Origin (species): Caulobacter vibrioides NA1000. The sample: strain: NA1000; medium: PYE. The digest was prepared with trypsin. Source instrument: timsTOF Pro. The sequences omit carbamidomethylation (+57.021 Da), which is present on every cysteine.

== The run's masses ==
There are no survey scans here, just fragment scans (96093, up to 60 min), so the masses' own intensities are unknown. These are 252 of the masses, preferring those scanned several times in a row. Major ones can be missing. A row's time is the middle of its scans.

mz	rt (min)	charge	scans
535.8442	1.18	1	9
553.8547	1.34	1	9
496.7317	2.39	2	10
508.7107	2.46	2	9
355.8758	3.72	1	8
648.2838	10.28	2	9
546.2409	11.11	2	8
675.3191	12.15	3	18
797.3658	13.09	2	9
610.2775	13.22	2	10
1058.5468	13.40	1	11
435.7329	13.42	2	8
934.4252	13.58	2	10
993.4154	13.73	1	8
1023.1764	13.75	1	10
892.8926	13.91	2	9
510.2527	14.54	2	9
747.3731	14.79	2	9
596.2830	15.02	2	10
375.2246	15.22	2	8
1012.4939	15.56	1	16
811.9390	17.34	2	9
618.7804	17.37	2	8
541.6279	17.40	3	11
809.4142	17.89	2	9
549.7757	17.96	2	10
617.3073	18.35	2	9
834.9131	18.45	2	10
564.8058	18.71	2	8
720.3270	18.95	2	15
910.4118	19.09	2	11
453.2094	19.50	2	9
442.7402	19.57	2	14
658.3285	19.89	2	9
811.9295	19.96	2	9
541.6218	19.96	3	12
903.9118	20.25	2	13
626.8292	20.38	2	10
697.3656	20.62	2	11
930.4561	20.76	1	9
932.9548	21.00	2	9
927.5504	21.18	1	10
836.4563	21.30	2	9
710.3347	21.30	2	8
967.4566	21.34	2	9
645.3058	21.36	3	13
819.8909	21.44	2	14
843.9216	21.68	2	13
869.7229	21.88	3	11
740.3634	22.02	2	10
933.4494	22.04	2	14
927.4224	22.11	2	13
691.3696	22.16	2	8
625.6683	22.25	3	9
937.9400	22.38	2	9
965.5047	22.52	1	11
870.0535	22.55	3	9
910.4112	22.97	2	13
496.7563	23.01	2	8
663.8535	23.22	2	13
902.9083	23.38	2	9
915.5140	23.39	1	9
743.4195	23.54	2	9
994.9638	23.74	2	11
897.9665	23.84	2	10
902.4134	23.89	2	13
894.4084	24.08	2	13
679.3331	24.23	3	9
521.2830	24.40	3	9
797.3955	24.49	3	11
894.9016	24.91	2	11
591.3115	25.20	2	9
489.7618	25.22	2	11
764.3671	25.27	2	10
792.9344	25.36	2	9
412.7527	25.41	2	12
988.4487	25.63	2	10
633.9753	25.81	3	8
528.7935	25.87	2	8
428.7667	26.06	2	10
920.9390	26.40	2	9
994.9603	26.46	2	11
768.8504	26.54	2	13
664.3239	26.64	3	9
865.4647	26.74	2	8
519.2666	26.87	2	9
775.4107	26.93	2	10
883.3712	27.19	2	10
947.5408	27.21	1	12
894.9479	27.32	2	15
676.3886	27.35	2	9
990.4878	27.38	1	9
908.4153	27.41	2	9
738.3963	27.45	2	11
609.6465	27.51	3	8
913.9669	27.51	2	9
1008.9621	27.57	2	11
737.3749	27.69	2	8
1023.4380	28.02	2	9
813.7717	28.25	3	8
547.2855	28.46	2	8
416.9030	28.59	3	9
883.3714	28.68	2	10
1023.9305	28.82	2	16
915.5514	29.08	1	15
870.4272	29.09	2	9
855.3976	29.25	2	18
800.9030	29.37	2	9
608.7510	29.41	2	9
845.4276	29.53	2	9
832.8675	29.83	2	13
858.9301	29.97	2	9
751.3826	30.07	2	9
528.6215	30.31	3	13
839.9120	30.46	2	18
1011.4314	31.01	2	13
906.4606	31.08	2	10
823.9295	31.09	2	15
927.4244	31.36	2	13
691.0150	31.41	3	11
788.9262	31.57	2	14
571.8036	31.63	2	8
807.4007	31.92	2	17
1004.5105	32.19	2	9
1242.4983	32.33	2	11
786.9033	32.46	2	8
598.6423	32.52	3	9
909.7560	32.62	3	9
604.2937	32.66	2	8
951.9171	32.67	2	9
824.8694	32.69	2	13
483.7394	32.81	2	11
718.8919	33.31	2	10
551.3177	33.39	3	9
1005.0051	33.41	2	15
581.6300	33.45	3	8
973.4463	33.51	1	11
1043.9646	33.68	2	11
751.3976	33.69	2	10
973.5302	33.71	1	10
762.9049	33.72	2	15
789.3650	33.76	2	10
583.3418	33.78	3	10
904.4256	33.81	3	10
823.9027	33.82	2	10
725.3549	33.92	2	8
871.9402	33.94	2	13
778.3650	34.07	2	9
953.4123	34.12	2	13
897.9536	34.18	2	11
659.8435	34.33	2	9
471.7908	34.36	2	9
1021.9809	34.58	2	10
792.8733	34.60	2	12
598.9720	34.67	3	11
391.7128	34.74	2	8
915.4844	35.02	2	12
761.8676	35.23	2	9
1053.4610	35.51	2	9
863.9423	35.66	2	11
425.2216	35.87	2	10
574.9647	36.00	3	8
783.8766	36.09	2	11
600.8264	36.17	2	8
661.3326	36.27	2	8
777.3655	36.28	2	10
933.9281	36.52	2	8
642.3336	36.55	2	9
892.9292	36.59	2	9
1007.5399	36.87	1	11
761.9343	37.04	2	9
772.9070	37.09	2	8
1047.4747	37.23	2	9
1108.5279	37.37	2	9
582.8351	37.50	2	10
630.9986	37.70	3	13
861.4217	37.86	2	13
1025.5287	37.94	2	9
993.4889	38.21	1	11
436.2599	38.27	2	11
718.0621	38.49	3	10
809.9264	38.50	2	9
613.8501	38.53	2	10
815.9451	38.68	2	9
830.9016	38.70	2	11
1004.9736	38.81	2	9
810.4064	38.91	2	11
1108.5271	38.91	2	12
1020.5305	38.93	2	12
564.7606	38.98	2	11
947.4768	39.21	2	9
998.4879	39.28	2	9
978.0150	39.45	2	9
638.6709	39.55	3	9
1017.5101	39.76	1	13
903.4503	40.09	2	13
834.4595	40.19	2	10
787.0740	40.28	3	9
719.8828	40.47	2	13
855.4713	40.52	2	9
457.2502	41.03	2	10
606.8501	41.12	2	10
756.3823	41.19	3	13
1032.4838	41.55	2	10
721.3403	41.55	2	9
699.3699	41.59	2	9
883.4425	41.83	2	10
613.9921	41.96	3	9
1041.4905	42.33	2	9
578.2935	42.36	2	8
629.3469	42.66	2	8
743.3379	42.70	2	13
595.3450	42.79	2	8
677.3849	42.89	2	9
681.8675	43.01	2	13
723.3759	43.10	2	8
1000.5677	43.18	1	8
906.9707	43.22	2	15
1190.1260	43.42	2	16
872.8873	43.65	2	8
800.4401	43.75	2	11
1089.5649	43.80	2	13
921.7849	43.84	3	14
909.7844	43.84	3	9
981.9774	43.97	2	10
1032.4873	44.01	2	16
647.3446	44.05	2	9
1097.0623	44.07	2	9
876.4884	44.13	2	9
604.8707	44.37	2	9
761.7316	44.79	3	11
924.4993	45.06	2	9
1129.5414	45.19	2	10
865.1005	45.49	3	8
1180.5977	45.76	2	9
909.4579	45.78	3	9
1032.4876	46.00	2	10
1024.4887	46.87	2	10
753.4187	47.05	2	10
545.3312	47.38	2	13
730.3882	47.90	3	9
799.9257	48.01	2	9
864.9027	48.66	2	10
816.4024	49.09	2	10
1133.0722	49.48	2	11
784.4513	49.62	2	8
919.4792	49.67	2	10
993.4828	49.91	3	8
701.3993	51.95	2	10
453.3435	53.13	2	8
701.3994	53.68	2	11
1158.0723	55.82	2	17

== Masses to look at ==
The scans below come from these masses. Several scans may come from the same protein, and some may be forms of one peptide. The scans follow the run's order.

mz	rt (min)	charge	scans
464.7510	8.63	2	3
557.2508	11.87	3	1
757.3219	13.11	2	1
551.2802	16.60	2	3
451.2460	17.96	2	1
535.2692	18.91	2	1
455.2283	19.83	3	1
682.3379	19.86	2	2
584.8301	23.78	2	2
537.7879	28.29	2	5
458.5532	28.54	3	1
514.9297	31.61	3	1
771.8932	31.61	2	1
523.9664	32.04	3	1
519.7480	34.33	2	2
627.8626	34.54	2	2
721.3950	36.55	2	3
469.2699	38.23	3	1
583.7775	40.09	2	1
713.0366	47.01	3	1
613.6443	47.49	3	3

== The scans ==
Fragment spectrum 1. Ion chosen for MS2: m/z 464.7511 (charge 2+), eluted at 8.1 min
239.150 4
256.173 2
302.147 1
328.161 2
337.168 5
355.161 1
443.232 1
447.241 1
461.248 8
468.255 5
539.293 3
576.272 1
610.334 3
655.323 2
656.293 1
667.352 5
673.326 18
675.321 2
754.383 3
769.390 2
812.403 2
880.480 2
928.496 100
Hits: {"VRPDAAGSR": 0.99}
Marked peaks:
- parent, 928.496
- y7, 673.326
- y5, 461.248
- b7, 667.352
- y7(2+), 337.168
- b4, 468.255
- b2-NH3, 239.150
- b6, 610.334
- b8, 754.383
- b5, 539.293
- b2, 256.173
- y8-NH3, 812.403
- y7-H2O(2+), 328.161
- y7-H2O, 655.323
- y3-NH3, 302.147
- int(PDAA), 355.161
- y6, 576.272
- y5-H2O, 443.232
- y7-NH3, 656.293

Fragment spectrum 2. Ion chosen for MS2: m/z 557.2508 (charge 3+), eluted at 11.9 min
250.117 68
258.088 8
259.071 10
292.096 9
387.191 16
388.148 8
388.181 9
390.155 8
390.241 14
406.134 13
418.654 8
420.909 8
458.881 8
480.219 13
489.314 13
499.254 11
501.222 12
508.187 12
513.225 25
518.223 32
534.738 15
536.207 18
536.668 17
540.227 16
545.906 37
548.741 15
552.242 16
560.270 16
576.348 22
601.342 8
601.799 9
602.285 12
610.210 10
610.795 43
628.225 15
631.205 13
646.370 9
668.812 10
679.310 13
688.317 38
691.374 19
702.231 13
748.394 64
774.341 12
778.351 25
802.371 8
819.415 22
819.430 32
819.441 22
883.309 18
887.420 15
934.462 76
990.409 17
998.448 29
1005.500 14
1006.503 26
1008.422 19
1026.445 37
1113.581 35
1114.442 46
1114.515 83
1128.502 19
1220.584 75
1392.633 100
Hits: {"NYGDTNADAGDSVSKR": 0.99}
Marked peaks:
- y14, 1392.633
- y9, 934.462
- y12, 1220.584
- a2, 250.117
- y7, 748.394
- y12(2+), 610.795
- y8, 819.430
- y15(2+), 778.351
- y5, 576.348
- y6, 691.374
- y11(2+), 560.270
- y10, 1005.500
- y3, 390.241
- y4, 489.314
- y12-NH3(2+), 602.285
- int(GDTN), 388.148

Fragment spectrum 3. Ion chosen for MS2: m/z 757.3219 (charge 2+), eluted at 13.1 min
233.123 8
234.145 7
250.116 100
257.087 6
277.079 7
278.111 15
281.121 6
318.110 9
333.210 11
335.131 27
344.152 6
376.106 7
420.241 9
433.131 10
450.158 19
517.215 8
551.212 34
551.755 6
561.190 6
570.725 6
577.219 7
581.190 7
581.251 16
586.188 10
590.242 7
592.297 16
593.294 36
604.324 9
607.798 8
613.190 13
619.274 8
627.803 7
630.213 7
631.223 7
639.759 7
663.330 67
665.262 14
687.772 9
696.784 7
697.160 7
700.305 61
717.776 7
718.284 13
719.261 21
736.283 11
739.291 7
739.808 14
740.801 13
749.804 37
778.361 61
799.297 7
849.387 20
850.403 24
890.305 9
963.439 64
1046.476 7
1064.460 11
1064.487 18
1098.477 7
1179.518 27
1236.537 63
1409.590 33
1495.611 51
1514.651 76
Relative to scan 2, the neutral mass is about 156.10 Da lighter. Moved by the same mass: that scan's y3 to 234.145 (y2 here), y4 to 333.210 (y3 here), y5 to 420.241 (y4 here), y7 to 592.297 (y6 here), y8 to 663.330 (y7 here).
Hits: {"NYGDTNADAGDSVSK": 0.99}
Marked peaks:
- a2, 250.116
- y7, 663.330
- y10, 963.439
- y13, 1236.537
- y14(2+), 700.305
- y8, 778.361
- b5, 551.212
- b3, 335.131
- y12, 1179.518
- b7-NH3, 719.261
- y9, 849.387
- b4, 450.158
- y11, 1064.487
- y12-H2O(2+), 581.251
- y6, 592.297
- b2, 278.111
- b6, 665.262
- b7-H2O, 718.284
- y3, 333.210
- b7, 736.283
- b4-NH3, 433.131
- b3-NH3, 318.110
- y4, 420.241
- y2, 234.145
- y11-H2O, 1046.476

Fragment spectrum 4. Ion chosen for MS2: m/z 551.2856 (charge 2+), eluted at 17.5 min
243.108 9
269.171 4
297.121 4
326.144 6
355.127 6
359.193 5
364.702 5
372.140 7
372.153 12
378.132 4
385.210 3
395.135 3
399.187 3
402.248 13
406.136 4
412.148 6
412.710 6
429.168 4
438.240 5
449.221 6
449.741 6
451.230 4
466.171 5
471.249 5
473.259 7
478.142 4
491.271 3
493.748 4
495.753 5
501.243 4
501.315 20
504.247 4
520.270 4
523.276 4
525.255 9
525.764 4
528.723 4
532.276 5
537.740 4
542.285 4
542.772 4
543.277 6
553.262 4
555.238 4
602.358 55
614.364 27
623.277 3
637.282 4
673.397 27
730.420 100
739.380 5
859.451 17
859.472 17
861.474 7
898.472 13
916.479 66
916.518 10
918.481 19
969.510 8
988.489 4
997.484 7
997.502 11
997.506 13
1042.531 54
Hits: {"NAGEGATVNIR": 0.99}
Marked peaks:
- y7, 730.420
- y9, 916.479
- y5, 602.358
- y6, 673.397
- y4, 501.315
- y8, 859.472
- y3, 402.248
- y9-H2O, 898.472
- b4, 372.153
- b3, 243.108
- y10-H2O, 969.510
- b4-NH3, 355.127
- y9-H2O(2+), 449.741
- b5-NH3, 412.148
- b5, 429.168
- parent-NH3(2+), 542.772
- parent-H2O(2+), 542.285

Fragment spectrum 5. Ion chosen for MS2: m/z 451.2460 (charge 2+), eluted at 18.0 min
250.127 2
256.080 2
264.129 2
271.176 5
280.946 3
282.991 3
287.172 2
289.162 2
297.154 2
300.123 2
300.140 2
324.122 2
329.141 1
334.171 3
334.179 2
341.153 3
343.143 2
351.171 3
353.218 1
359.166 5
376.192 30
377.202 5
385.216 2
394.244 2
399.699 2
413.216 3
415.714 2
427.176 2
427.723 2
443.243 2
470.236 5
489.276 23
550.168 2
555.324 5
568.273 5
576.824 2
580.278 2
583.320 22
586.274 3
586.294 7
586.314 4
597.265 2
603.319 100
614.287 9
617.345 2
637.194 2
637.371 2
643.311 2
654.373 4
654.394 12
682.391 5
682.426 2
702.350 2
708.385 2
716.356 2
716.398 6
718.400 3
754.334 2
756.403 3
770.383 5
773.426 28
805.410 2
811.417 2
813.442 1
Hits: {"GAGINISNR": 0.99}
Marked peaks:
- y5, 603.319
- y3, 376.192
- y7, 773.426
- y4, 489.276
- y5-NH3, 586.294
- y6, 716.398
- y3-NH3, 359.166
- b5, 413.216
- y7-NH3, 756.403
- y2, 289.162
- a5, 385.216

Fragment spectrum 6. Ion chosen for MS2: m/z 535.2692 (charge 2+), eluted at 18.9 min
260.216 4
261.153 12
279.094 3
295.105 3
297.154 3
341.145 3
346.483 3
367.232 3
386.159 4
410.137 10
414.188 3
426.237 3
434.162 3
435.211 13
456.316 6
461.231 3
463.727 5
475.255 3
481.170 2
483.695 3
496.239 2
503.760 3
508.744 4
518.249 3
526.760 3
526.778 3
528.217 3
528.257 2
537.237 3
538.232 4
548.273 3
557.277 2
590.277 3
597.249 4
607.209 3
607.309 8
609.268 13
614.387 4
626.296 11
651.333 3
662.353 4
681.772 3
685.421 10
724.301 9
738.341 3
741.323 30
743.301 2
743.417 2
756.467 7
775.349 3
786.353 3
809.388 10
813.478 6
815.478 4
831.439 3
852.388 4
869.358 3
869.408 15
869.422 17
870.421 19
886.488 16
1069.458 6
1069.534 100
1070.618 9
Hits: {"SLKDYMANK": 0.99}
Marked peaks:
- parent, 1069.534
- y6, 741.323
- y7, 869.422
- y5-NH3, 609.268
- y7(2+), 435.211
- y2, 261.153
- y5, 626.296
- b7, 809.388
- int(DYM), 410.137
- y6-NH3, 724.301
- b5, 607.309
- int(KDYM), 538.232
- y7-NH3, 852.388
- b6, 738.341
- b4-H2O, 426.237
- parent-NH3(2+), 526.760
- b5-NH3, 590.277
Looks chimeric with: GAEGAAGTPVIK [z=2] - y4 456.316, y6 614.387, y7 685.421, y9 813.478

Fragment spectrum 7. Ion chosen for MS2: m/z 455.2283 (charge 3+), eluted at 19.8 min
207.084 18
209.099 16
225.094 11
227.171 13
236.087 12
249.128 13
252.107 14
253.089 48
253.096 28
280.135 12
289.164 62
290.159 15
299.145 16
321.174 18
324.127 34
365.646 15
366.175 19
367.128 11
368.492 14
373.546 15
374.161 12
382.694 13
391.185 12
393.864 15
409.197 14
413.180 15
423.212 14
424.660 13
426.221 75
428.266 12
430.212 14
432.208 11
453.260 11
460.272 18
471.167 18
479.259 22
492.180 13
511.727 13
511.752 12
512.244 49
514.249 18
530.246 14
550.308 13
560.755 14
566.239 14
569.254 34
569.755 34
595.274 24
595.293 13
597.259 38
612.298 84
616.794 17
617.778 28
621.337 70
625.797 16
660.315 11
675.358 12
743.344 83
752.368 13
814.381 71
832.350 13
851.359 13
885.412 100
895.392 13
Hits: {"IIDHAAMWHGGR": 0.99}
Marked peaks:
- y8, 885.412
- y5, 612.298
- y6, 743.344
- y4, 426.221
- y7, 814.381
- b6, 621.337
- y3, 289.164
- y10(2+), 569.254
- y10(2+) 13C, 569.755
- int(DH), 253.096
- b11(2+), 595.274
- b4, 479.259
- int(IDH), 366.175
- y11-H2O(2+), 616.794
- y11(2+), 625.797
- y4-NH3, 409.197
- b5, 550.308
- b7, 752.368

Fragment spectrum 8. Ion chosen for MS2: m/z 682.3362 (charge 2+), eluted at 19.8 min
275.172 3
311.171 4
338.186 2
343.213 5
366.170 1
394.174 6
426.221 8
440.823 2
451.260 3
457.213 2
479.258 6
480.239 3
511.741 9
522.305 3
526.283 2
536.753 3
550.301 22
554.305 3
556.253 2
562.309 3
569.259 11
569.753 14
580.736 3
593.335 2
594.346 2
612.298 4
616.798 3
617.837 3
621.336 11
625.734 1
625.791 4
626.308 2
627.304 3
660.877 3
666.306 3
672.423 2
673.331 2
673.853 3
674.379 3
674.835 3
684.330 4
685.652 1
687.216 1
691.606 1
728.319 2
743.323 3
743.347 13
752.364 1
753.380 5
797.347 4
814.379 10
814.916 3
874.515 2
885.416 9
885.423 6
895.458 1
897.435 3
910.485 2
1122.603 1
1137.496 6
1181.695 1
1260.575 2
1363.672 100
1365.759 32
The same neutral mass as scan 7, in a different charge state and at about the same time. Shared peaks include that scan's b7, y4, y5, y6, y7, y8, y10(2+) and y11(2+).
Hits: {"IIDHAAMWHGGR": 0.99}
Marked peaks:
- parent, 1363.672
- b5, 550.301
- y6, 743.347
- y10(2+), 569.259
- b6, 621.336
- y7, 814.379
- y8, 885.416
- y9(2+), 511.741
- y4, 426.221
- y10, 1137.496
- b4, 479.258
- y11(2+), 625.791
- y7-NH3, 797.347
- b6(2+), 311.171
- y5, 612.298
- y11-H2O(2+), 616.798
- a5, 522.305
- parent-H2O(2+), 673.331
- b7, 752.364

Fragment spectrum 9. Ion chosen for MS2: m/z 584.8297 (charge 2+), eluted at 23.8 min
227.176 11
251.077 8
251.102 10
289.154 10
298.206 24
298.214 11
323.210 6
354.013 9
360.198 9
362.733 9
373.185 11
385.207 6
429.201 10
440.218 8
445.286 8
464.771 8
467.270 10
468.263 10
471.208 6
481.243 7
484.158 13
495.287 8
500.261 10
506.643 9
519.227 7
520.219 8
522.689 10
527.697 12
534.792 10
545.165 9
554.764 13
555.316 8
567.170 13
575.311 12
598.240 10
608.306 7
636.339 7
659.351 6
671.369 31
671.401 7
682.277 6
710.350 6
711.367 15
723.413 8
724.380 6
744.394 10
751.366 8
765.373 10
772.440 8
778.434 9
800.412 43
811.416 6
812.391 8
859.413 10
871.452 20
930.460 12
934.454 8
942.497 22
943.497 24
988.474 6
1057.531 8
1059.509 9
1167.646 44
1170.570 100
Hits: {"LIAAEPEVQAK": 0.99}
Marked peaks:
- y7, 800.412
- y6, 671.369
- y9 13C, 943.497
- y9, 942.497
- y8, 871.452
- b2, 227.176
- b3, 298.214
- y4, 445.286
- b7, 724.380

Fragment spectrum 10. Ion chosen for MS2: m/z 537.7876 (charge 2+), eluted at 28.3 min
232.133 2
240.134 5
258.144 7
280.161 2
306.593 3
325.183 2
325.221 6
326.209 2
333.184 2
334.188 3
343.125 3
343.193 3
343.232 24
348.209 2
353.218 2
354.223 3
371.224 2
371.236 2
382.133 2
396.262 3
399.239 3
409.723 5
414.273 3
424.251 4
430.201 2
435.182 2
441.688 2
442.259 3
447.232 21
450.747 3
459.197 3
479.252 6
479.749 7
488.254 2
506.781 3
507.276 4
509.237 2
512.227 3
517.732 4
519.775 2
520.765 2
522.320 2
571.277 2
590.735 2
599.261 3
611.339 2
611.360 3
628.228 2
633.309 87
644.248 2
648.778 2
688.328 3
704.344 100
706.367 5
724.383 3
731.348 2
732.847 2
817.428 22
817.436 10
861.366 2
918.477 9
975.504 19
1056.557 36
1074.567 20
Hits: {"VGTLAWNTGR": 0.99}
Marked peaks:
- y6, 704.344
- y5, 633.309
- a4, 343.232
- y7, 817.428
- y4, 447.232
- parent, 1074.567
- y9, 975.504
- y8, 918.477
- b3, 258.144
- y9-NH3(2+), 479.749
- y9-H2O(2+), 479.252
- b3-H2O, 240.134
- b5-H2O, 424.251
- int(GTLA), 343.193
- b5, 442.259
- int(WNTG), 459.197
- b7-H2O, 724.383
- b4-H2O, 353.218
- b4, 371.224
- y9(2+), 488.254
- y4-NH3, 430.201
- y3, 333.184

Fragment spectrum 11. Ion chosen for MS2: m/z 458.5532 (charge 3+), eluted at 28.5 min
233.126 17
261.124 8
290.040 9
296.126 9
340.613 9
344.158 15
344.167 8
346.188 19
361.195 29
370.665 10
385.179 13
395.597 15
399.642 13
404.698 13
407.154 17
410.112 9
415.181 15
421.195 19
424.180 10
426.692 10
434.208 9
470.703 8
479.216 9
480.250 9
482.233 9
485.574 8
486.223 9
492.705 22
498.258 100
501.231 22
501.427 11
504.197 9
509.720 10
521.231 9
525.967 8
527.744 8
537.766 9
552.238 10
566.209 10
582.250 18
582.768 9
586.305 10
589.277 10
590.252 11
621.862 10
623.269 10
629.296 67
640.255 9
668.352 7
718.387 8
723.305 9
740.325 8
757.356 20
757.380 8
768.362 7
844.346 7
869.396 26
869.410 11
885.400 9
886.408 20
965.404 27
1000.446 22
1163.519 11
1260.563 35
Hits: {"LPYDQQMHWR": 0.99}
Marked peaks:
- y3, 498.258
- y4, 629.296
- y9, 1260.563
- y2, 361.195
- y7, 1000.446
- y5, 757.356
- y8(2+), 582.250
- int(YDQ), 407.154
- y8, 1163.519
- y5-NH3(2+), 370.665
- y6, 885.400
- y3-H2O, 480.250
- y2-NH3, 344.167
- y5-NH3, 740.325

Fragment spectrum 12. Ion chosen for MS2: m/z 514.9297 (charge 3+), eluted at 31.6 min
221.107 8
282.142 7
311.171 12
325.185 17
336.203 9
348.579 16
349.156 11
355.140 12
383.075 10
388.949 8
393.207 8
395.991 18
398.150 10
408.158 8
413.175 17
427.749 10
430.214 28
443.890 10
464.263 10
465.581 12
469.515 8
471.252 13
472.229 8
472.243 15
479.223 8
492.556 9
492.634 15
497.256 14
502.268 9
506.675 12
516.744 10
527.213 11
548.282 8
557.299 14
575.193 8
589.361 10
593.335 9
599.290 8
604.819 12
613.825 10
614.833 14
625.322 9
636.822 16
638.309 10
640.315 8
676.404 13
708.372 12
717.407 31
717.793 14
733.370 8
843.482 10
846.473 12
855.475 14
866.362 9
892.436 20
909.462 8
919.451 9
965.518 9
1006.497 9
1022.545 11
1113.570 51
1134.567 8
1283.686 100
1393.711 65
Hits: {"MQGLMQHGALTLDK": 0.90}
Marked peaks:
- y12, 1283.686
- y13-H2O, 1393.711
- y10, 1113.570
- y7, 717.407
- b4, 430.214
- y10(2+), 557.299
- y13(3+), 471.252
- y11-H2O(2+), 604.819
- y11(2+), 613.825
- y8(2+), 427.749
- y5, 589.361
- y9-NH3, 965.518
- b8-NH3, 866.362
- y10-H2O(2+), 548.282

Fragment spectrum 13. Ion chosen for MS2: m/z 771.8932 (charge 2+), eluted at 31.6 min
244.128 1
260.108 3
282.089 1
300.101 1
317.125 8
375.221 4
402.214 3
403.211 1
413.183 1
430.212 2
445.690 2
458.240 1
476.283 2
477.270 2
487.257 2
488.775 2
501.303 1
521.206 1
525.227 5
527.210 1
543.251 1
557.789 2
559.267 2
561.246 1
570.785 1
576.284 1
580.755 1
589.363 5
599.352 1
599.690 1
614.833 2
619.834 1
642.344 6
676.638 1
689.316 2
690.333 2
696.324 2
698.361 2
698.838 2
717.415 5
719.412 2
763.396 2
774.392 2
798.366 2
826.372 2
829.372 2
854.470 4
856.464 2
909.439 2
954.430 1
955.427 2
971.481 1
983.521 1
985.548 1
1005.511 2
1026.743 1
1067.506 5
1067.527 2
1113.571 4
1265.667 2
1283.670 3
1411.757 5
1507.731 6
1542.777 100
Same neutral mass as scan 12, at another charge and at about the same time. Recurring here: that scan's b4, y5, y7, y10 and y12.
Hits: {"MQGLMQHGALTLDK": 0.99}
Marked peaks:
- parent, 1542.777
- b3, 317.125
- y12(2+), 642.344
- y5, 589.363
- y13, 1411.757
- y7, 717.415
- b10, 1067.506
- y10, 1113.571
- y8, 854.470
- y3, 375.221
- y12, 1283.670
- b2, 260.108
- a4, 402.214
- b4, 430.212
- b6, 689.316
- b13(2+), 698.838
- y12-H2O, 1265.667
- b7, 826.372
- b13-NH3(2+), 690.333
- b3-NH3, 300.101
- b4-NH3, 413.183
- y2-H2O, 244.128
- b5-H2O, 543.251
- b9, 954.430
- b5, 561.246

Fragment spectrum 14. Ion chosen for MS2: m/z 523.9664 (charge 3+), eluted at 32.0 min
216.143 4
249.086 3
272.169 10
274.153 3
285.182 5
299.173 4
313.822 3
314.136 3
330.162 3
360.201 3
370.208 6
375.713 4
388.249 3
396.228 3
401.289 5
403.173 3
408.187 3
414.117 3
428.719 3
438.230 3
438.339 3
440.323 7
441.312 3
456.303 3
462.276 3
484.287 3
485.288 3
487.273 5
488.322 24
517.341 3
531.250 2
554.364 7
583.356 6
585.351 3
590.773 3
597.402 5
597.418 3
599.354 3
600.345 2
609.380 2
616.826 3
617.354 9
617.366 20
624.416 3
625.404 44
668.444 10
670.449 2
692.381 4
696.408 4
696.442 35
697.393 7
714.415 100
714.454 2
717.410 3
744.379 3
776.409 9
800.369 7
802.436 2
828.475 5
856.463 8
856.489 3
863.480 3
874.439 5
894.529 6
Hits: {"KVVIGGAACPESIIR": 0.99}
Marked peaks:
- y6, 714.415
- b7, 625.404
- b8, 696.442
- y4, 488.322
- y5, 617.366
- a8, 668.444
- b9, 856.463
- b6, 554.364
- b4, 440.323
- y6-NH3, 697.393
- y3, 401.289
- a9, 828.475
- y7, 874.439
- int(IGGA), 299.173
- y6-H2O, 696.408
- y5-H2O, 599.354
- y7-H2O(2+), 428.719
- int(PES), 314.136
- y5-NH3, 600.345

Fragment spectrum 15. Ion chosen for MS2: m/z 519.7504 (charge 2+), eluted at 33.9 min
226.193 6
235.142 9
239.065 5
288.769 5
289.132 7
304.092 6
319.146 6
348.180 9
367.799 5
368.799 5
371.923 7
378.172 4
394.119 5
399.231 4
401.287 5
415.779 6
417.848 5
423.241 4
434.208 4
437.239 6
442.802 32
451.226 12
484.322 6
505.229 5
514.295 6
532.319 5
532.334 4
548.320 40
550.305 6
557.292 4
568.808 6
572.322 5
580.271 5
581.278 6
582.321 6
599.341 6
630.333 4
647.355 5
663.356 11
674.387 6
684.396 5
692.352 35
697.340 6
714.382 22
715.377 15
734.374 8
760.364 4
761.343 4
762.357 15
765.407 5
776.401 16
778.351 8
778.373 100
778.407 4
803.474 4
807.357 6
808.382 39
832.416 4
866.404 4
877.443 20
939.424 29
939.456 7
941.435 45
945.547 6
Hits: {"VMDLEFER": 0.90}
Marked peaks:
- y6, 808.382
- y7, 939.424
- y3, 451.226
- y4, 580.271
- y3-NH3, 434.208

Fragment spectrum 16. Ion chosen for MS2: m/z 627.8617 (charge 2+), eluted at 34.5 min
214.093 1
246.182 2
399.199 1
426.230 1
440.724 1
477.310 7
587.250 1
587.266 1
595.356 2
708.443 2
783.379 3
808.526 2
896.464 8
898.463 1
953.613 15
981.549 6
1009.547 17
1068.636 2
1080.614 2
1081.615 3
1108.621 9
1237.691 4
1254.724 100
Hits: {"WDERPVLLVK": 0.99}
Marked peaks:
- parent, 1254.724
- b8, 1009.547
- y8, 953.613
- b9, 1108.621
- b7, 896.464
- y8(2+), 477.310
- a8, 981.549
- b6, 783.379
- y2, 246.182
- a9, 1080.614
- y9, 1068.636
- b4, 587.250

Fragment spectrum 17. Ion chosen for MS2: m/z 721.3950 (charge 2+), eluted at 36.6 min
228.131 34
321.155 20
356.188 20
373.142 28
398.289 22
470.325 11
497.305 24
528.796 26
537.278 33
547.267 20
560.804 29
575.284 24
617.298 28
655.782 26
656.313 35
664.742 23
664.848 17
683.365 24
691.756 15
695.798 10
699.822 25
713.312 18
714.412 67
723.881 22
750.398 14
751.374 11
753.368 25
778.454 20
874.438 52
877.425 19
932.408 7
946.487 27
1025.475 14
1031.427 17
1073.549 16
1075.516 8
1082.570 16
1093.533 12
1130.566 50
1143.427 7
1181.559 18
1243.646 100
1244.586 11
Against scan 14, this peptide measures about 128.10 Da lighter. The peaks in common include scan 14's y6 and y7. Shifted by that mass: that scan's b7 to 497.305 (b6 here).
Hits: {"VVIGGAACPESIIR": 0.90}
Marked peaks:
- y12, 1243.646
- y6, 714.412
- y7, 874.438
- y11, 1130.566
- y10(2+), 537.278
- b6, 497.305
- y10, 1073.549

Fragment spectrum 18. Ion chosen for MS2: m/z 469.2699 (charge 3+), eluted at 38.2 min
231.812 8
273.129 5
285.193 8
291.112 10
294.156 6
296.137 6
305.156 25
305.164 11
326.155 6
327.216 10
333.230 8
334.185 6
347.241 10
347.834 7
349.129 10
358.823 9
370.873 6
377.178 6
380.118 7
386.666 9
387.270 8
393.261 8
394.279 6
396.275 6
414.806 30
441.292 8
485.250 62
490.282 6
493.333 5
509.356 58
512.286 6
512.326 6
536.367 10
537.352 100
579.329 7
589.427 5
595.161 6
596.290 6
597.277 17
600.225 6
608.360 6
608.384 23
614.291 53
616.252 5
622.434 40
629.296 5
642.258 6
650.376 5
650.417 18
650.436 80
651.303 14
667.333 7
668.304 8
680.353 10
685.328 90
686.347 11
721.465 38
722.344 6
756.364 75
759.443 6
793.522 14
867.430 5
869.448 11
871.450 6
Hits: {"IRGPIIAAEYFR": 0.99}
Marked peaks:
- b5, 537.352
- y5, 685.328
- b6, 650.436
- y6, 756.364
- y3, 485.250
- a5, 509.356
- y4, 614.291
- a6, 622.434
- b7, 721.465
- y7, 869.448
- b3, 327.216
- y5-NH3, 668.304

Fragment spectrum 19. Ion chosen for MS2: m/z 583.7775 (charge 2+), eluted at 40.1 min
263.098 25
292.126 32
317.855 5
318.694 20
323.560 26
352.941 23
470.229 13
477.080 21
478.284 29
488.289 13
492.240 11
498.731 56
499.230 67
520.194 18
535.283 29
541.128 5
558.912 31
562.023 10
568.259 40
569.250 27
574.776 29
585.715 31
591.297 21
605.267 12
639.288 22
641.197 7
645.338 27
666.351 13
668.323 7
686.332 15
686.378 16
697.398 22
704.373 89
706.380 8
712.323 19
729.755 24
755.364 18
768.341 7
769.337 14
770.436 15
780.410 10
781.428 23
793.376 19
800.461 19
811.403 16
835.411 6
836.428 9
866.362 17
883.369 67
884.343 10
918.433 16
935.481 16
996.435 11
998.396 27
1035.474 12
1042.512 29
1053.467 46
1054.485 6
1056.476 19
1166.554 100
Hits: {"LGLDEADFMR": 0.99}
Marked peaks:
- parent, 1166.554
- y8(2+) 13C, 499.230
- y7, 883.369
- y8(2+), 498.731
- y9, 1053.467
- y4, 568.259
- parent-H2O(2+), 574.776
- y9-H2O, 1035.474
- y6, 768.341

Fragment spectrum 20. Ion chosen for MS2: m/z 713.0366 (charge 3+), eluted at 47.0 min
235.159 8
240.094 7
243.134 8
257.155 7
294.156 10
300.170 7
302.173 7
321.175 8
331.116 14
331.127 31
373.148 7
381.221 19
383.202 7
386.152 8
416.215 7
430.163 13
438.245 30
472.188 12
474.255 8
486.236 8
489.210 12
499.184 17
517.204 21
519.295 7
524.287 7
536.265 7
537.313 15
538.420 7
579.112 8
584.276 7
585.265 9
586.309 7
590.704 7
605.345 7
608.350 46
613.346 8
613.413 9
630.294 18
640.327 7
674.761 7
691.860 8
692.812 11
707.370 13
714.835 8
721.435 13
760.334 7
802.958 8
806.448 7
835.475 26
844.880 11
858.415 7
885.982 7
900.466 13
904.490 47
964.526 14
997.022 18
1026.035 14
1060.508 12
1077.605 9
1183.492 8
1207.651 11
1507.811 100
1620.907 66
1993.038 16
Hits: {"SGGEWISTIEIENIAVGHPK": 0.99}
Marked peaks:
- y14, 1507.811
- y15, 1620.907
- y6, 608.350
- b4, 331.127
- y4, 438.245
- y8, 835.475
- b5, 517.204
- y3, 381.221
- y18(2+), 997.022
- b6, 630.294
- y18, 1993.038
- y5, 537.313
- y9, 964.526
- parent-NH3(3+), 707.370
- y7, 721.435
- b10, 1060.508
- a5, 489.210
- int(VGH), 294.156
- y10, 1077.605
- y9-NH3(2+), 474.255
- int(GEWI), 486.236
- int(IE), 243.134
- int(WI), 300.170
- int(IST), 302.173
- int(GEW), 373.148

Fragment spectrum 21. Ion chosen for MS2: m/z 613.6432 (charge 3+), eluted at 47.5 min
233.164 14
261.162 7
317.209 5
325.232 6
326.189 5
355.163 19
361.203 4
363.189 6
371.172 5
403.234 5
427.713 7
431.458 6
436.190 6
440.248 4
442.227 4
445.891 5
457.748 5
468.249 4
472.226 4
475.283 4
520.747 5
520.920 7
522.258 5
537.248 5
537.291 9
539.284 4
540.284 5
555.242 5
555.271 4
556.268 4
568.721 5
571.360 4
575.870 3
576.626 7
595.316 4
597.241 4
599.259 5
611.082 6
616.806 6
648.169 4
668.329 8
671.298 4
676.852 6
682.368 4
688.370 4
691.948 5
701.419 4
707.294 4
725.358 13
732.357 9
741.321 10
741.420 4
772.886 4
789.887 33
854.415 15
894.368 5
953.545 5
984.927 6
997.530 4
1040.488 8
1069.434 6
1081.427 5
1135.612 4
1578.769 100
Hits: {"LFPEQIAWIADHAGDR": 0.90}
Marked peaks:
- y14, 1578.769
- y14(2+), 789.887
- int(PEQ), 355.163
- y8, 854.415
- a2, 233.164
- int(PEQIAW), 725.358
- y7, 741.321
- y13-H2O(2+), 732.357
- y9, 1040.488
- y12-NH3(2+), 668.329
- b2, 261.162
- y8(2+), 427.713
- y5-H2O, 537.248
- y7(2+), 371.172
- y9(2+), 520.747
- y10(2+), 556.268
- y5, 555.271
- int(PEQI), 468.249
- int(PEQIA), 539.284

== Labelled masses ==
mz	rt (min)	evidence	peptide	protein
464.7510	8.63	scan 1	VRPDAAGSR	3-methylmercaptopropionyl-CoA ligase (A0A0H3C895)
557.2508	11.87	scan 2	NYGDTNADAGDSVSKR	TonB-dependent receptor (A0A0H3C6A4)
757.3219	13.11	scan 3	NYGDTNADAGDSVSK	TonB-dependent receptor (A0A0H3C6A4)
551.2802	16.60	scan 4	NAGEGATVNIR	TonB-dependent receptor (A0A0H3C6A4)
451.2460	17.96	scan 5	GAGINISNR	TonB-dependent receptor (A0A0H3C6A4)
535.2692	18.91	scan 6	SLKDYMANK	TonB-dependent receptor (A0A0H3C6A4)
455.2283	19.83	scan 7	IIDHAAMWHGGR	3-methylmercaptopropionyl-CoA ligase (A0A0H3C895)
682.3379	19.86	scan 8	IIDHAAMWHGGR	3-methylmercaptopropionyl-CoA ligase (A0A0H3C895)
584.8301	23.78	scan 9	LIAAEPEVQAK	3-methylmercaptopropionyl-CoA ligase (A0A0H3C895)
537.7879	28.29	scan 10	VGTLAWNTGR	3-methylmercaptopropionyl-CoA ligase (A0A0H3C895)
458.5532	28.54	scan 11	LPYDQQMHWR	3-methylmercaptopropionyl-CoA ligase (A0A0H3C895)
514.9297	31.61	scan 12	MQGLMQHGALTLDK	3-methylmercaptopropionyl-CoA ligase (A0A0H3C895)
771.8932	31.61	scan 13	MQGLMQHGALTLDK	3-methylmercaptopropionyl-CoA ligase (A0A0H3C895)
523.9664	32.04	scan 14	KVVIGGAACPESIIR	3-methylmercaptopropionyl-CoA ligase (A0A0H3C895)
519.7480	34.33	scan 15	VMDLEFER	Tryptophan halogenase (A0A0H3CBS9)
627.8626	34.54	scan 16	WDERPVLLVK	3-methylmercaptopropionyl-CoA ligase (A0A0H3C895)
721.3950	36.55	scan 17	VVIGGAACPESIIR	3-methylmercaptopropionyl-CoA ligase (A0A0H3C895)
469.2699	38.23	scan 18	IRGPIIAAEYFR	3-methylmercaptopropionyl-CoA ligase (A0A0H3C895)
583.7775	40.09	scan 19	LGLDEADFMR	Tryptophan halogenase (A0A0H3CBS9)
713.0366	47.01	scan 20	SGGEWISTIEIENIAVGHPK	3-methylmercaptopropionyl-CoA ligase (A0A0H3C895)
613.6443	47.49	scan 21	LFPEQIAWIADHAGDR	3-methylmercaptopropionyl-CoA ligase (A0A0H3C895)

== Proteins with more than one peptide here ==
- Scans 1, 7, 8, 9, 10, 11, 12, 13, 14, 16, 17, 18, 20 and 21: 12 peptides of 3-methylmercaptopropionyl-CoA ligase (CCNA_00970, A0A0H3C895). These scans cover residues 1-26, 67-76, 98-113, 306-320, 355-364, 398-409, 448-467, 481-490, 626-636 and 967-975 of its 1006 residues.
- Scans 2, 3, 4, 5 and 6: 5 peptides of TonB-dependent receptor (CCNA_01021, A0A0H3C6A4). These scans cover residues 99-109, 298-306, 491-499 and 725-740 of its 1037 residues.
- Scans 15 and 19: 2 peptides of Tryptophan halogenase (CCNA_02896, A0A0H3CBS9). These scans cover residues 62-71 and 376-383 of its 502 residues.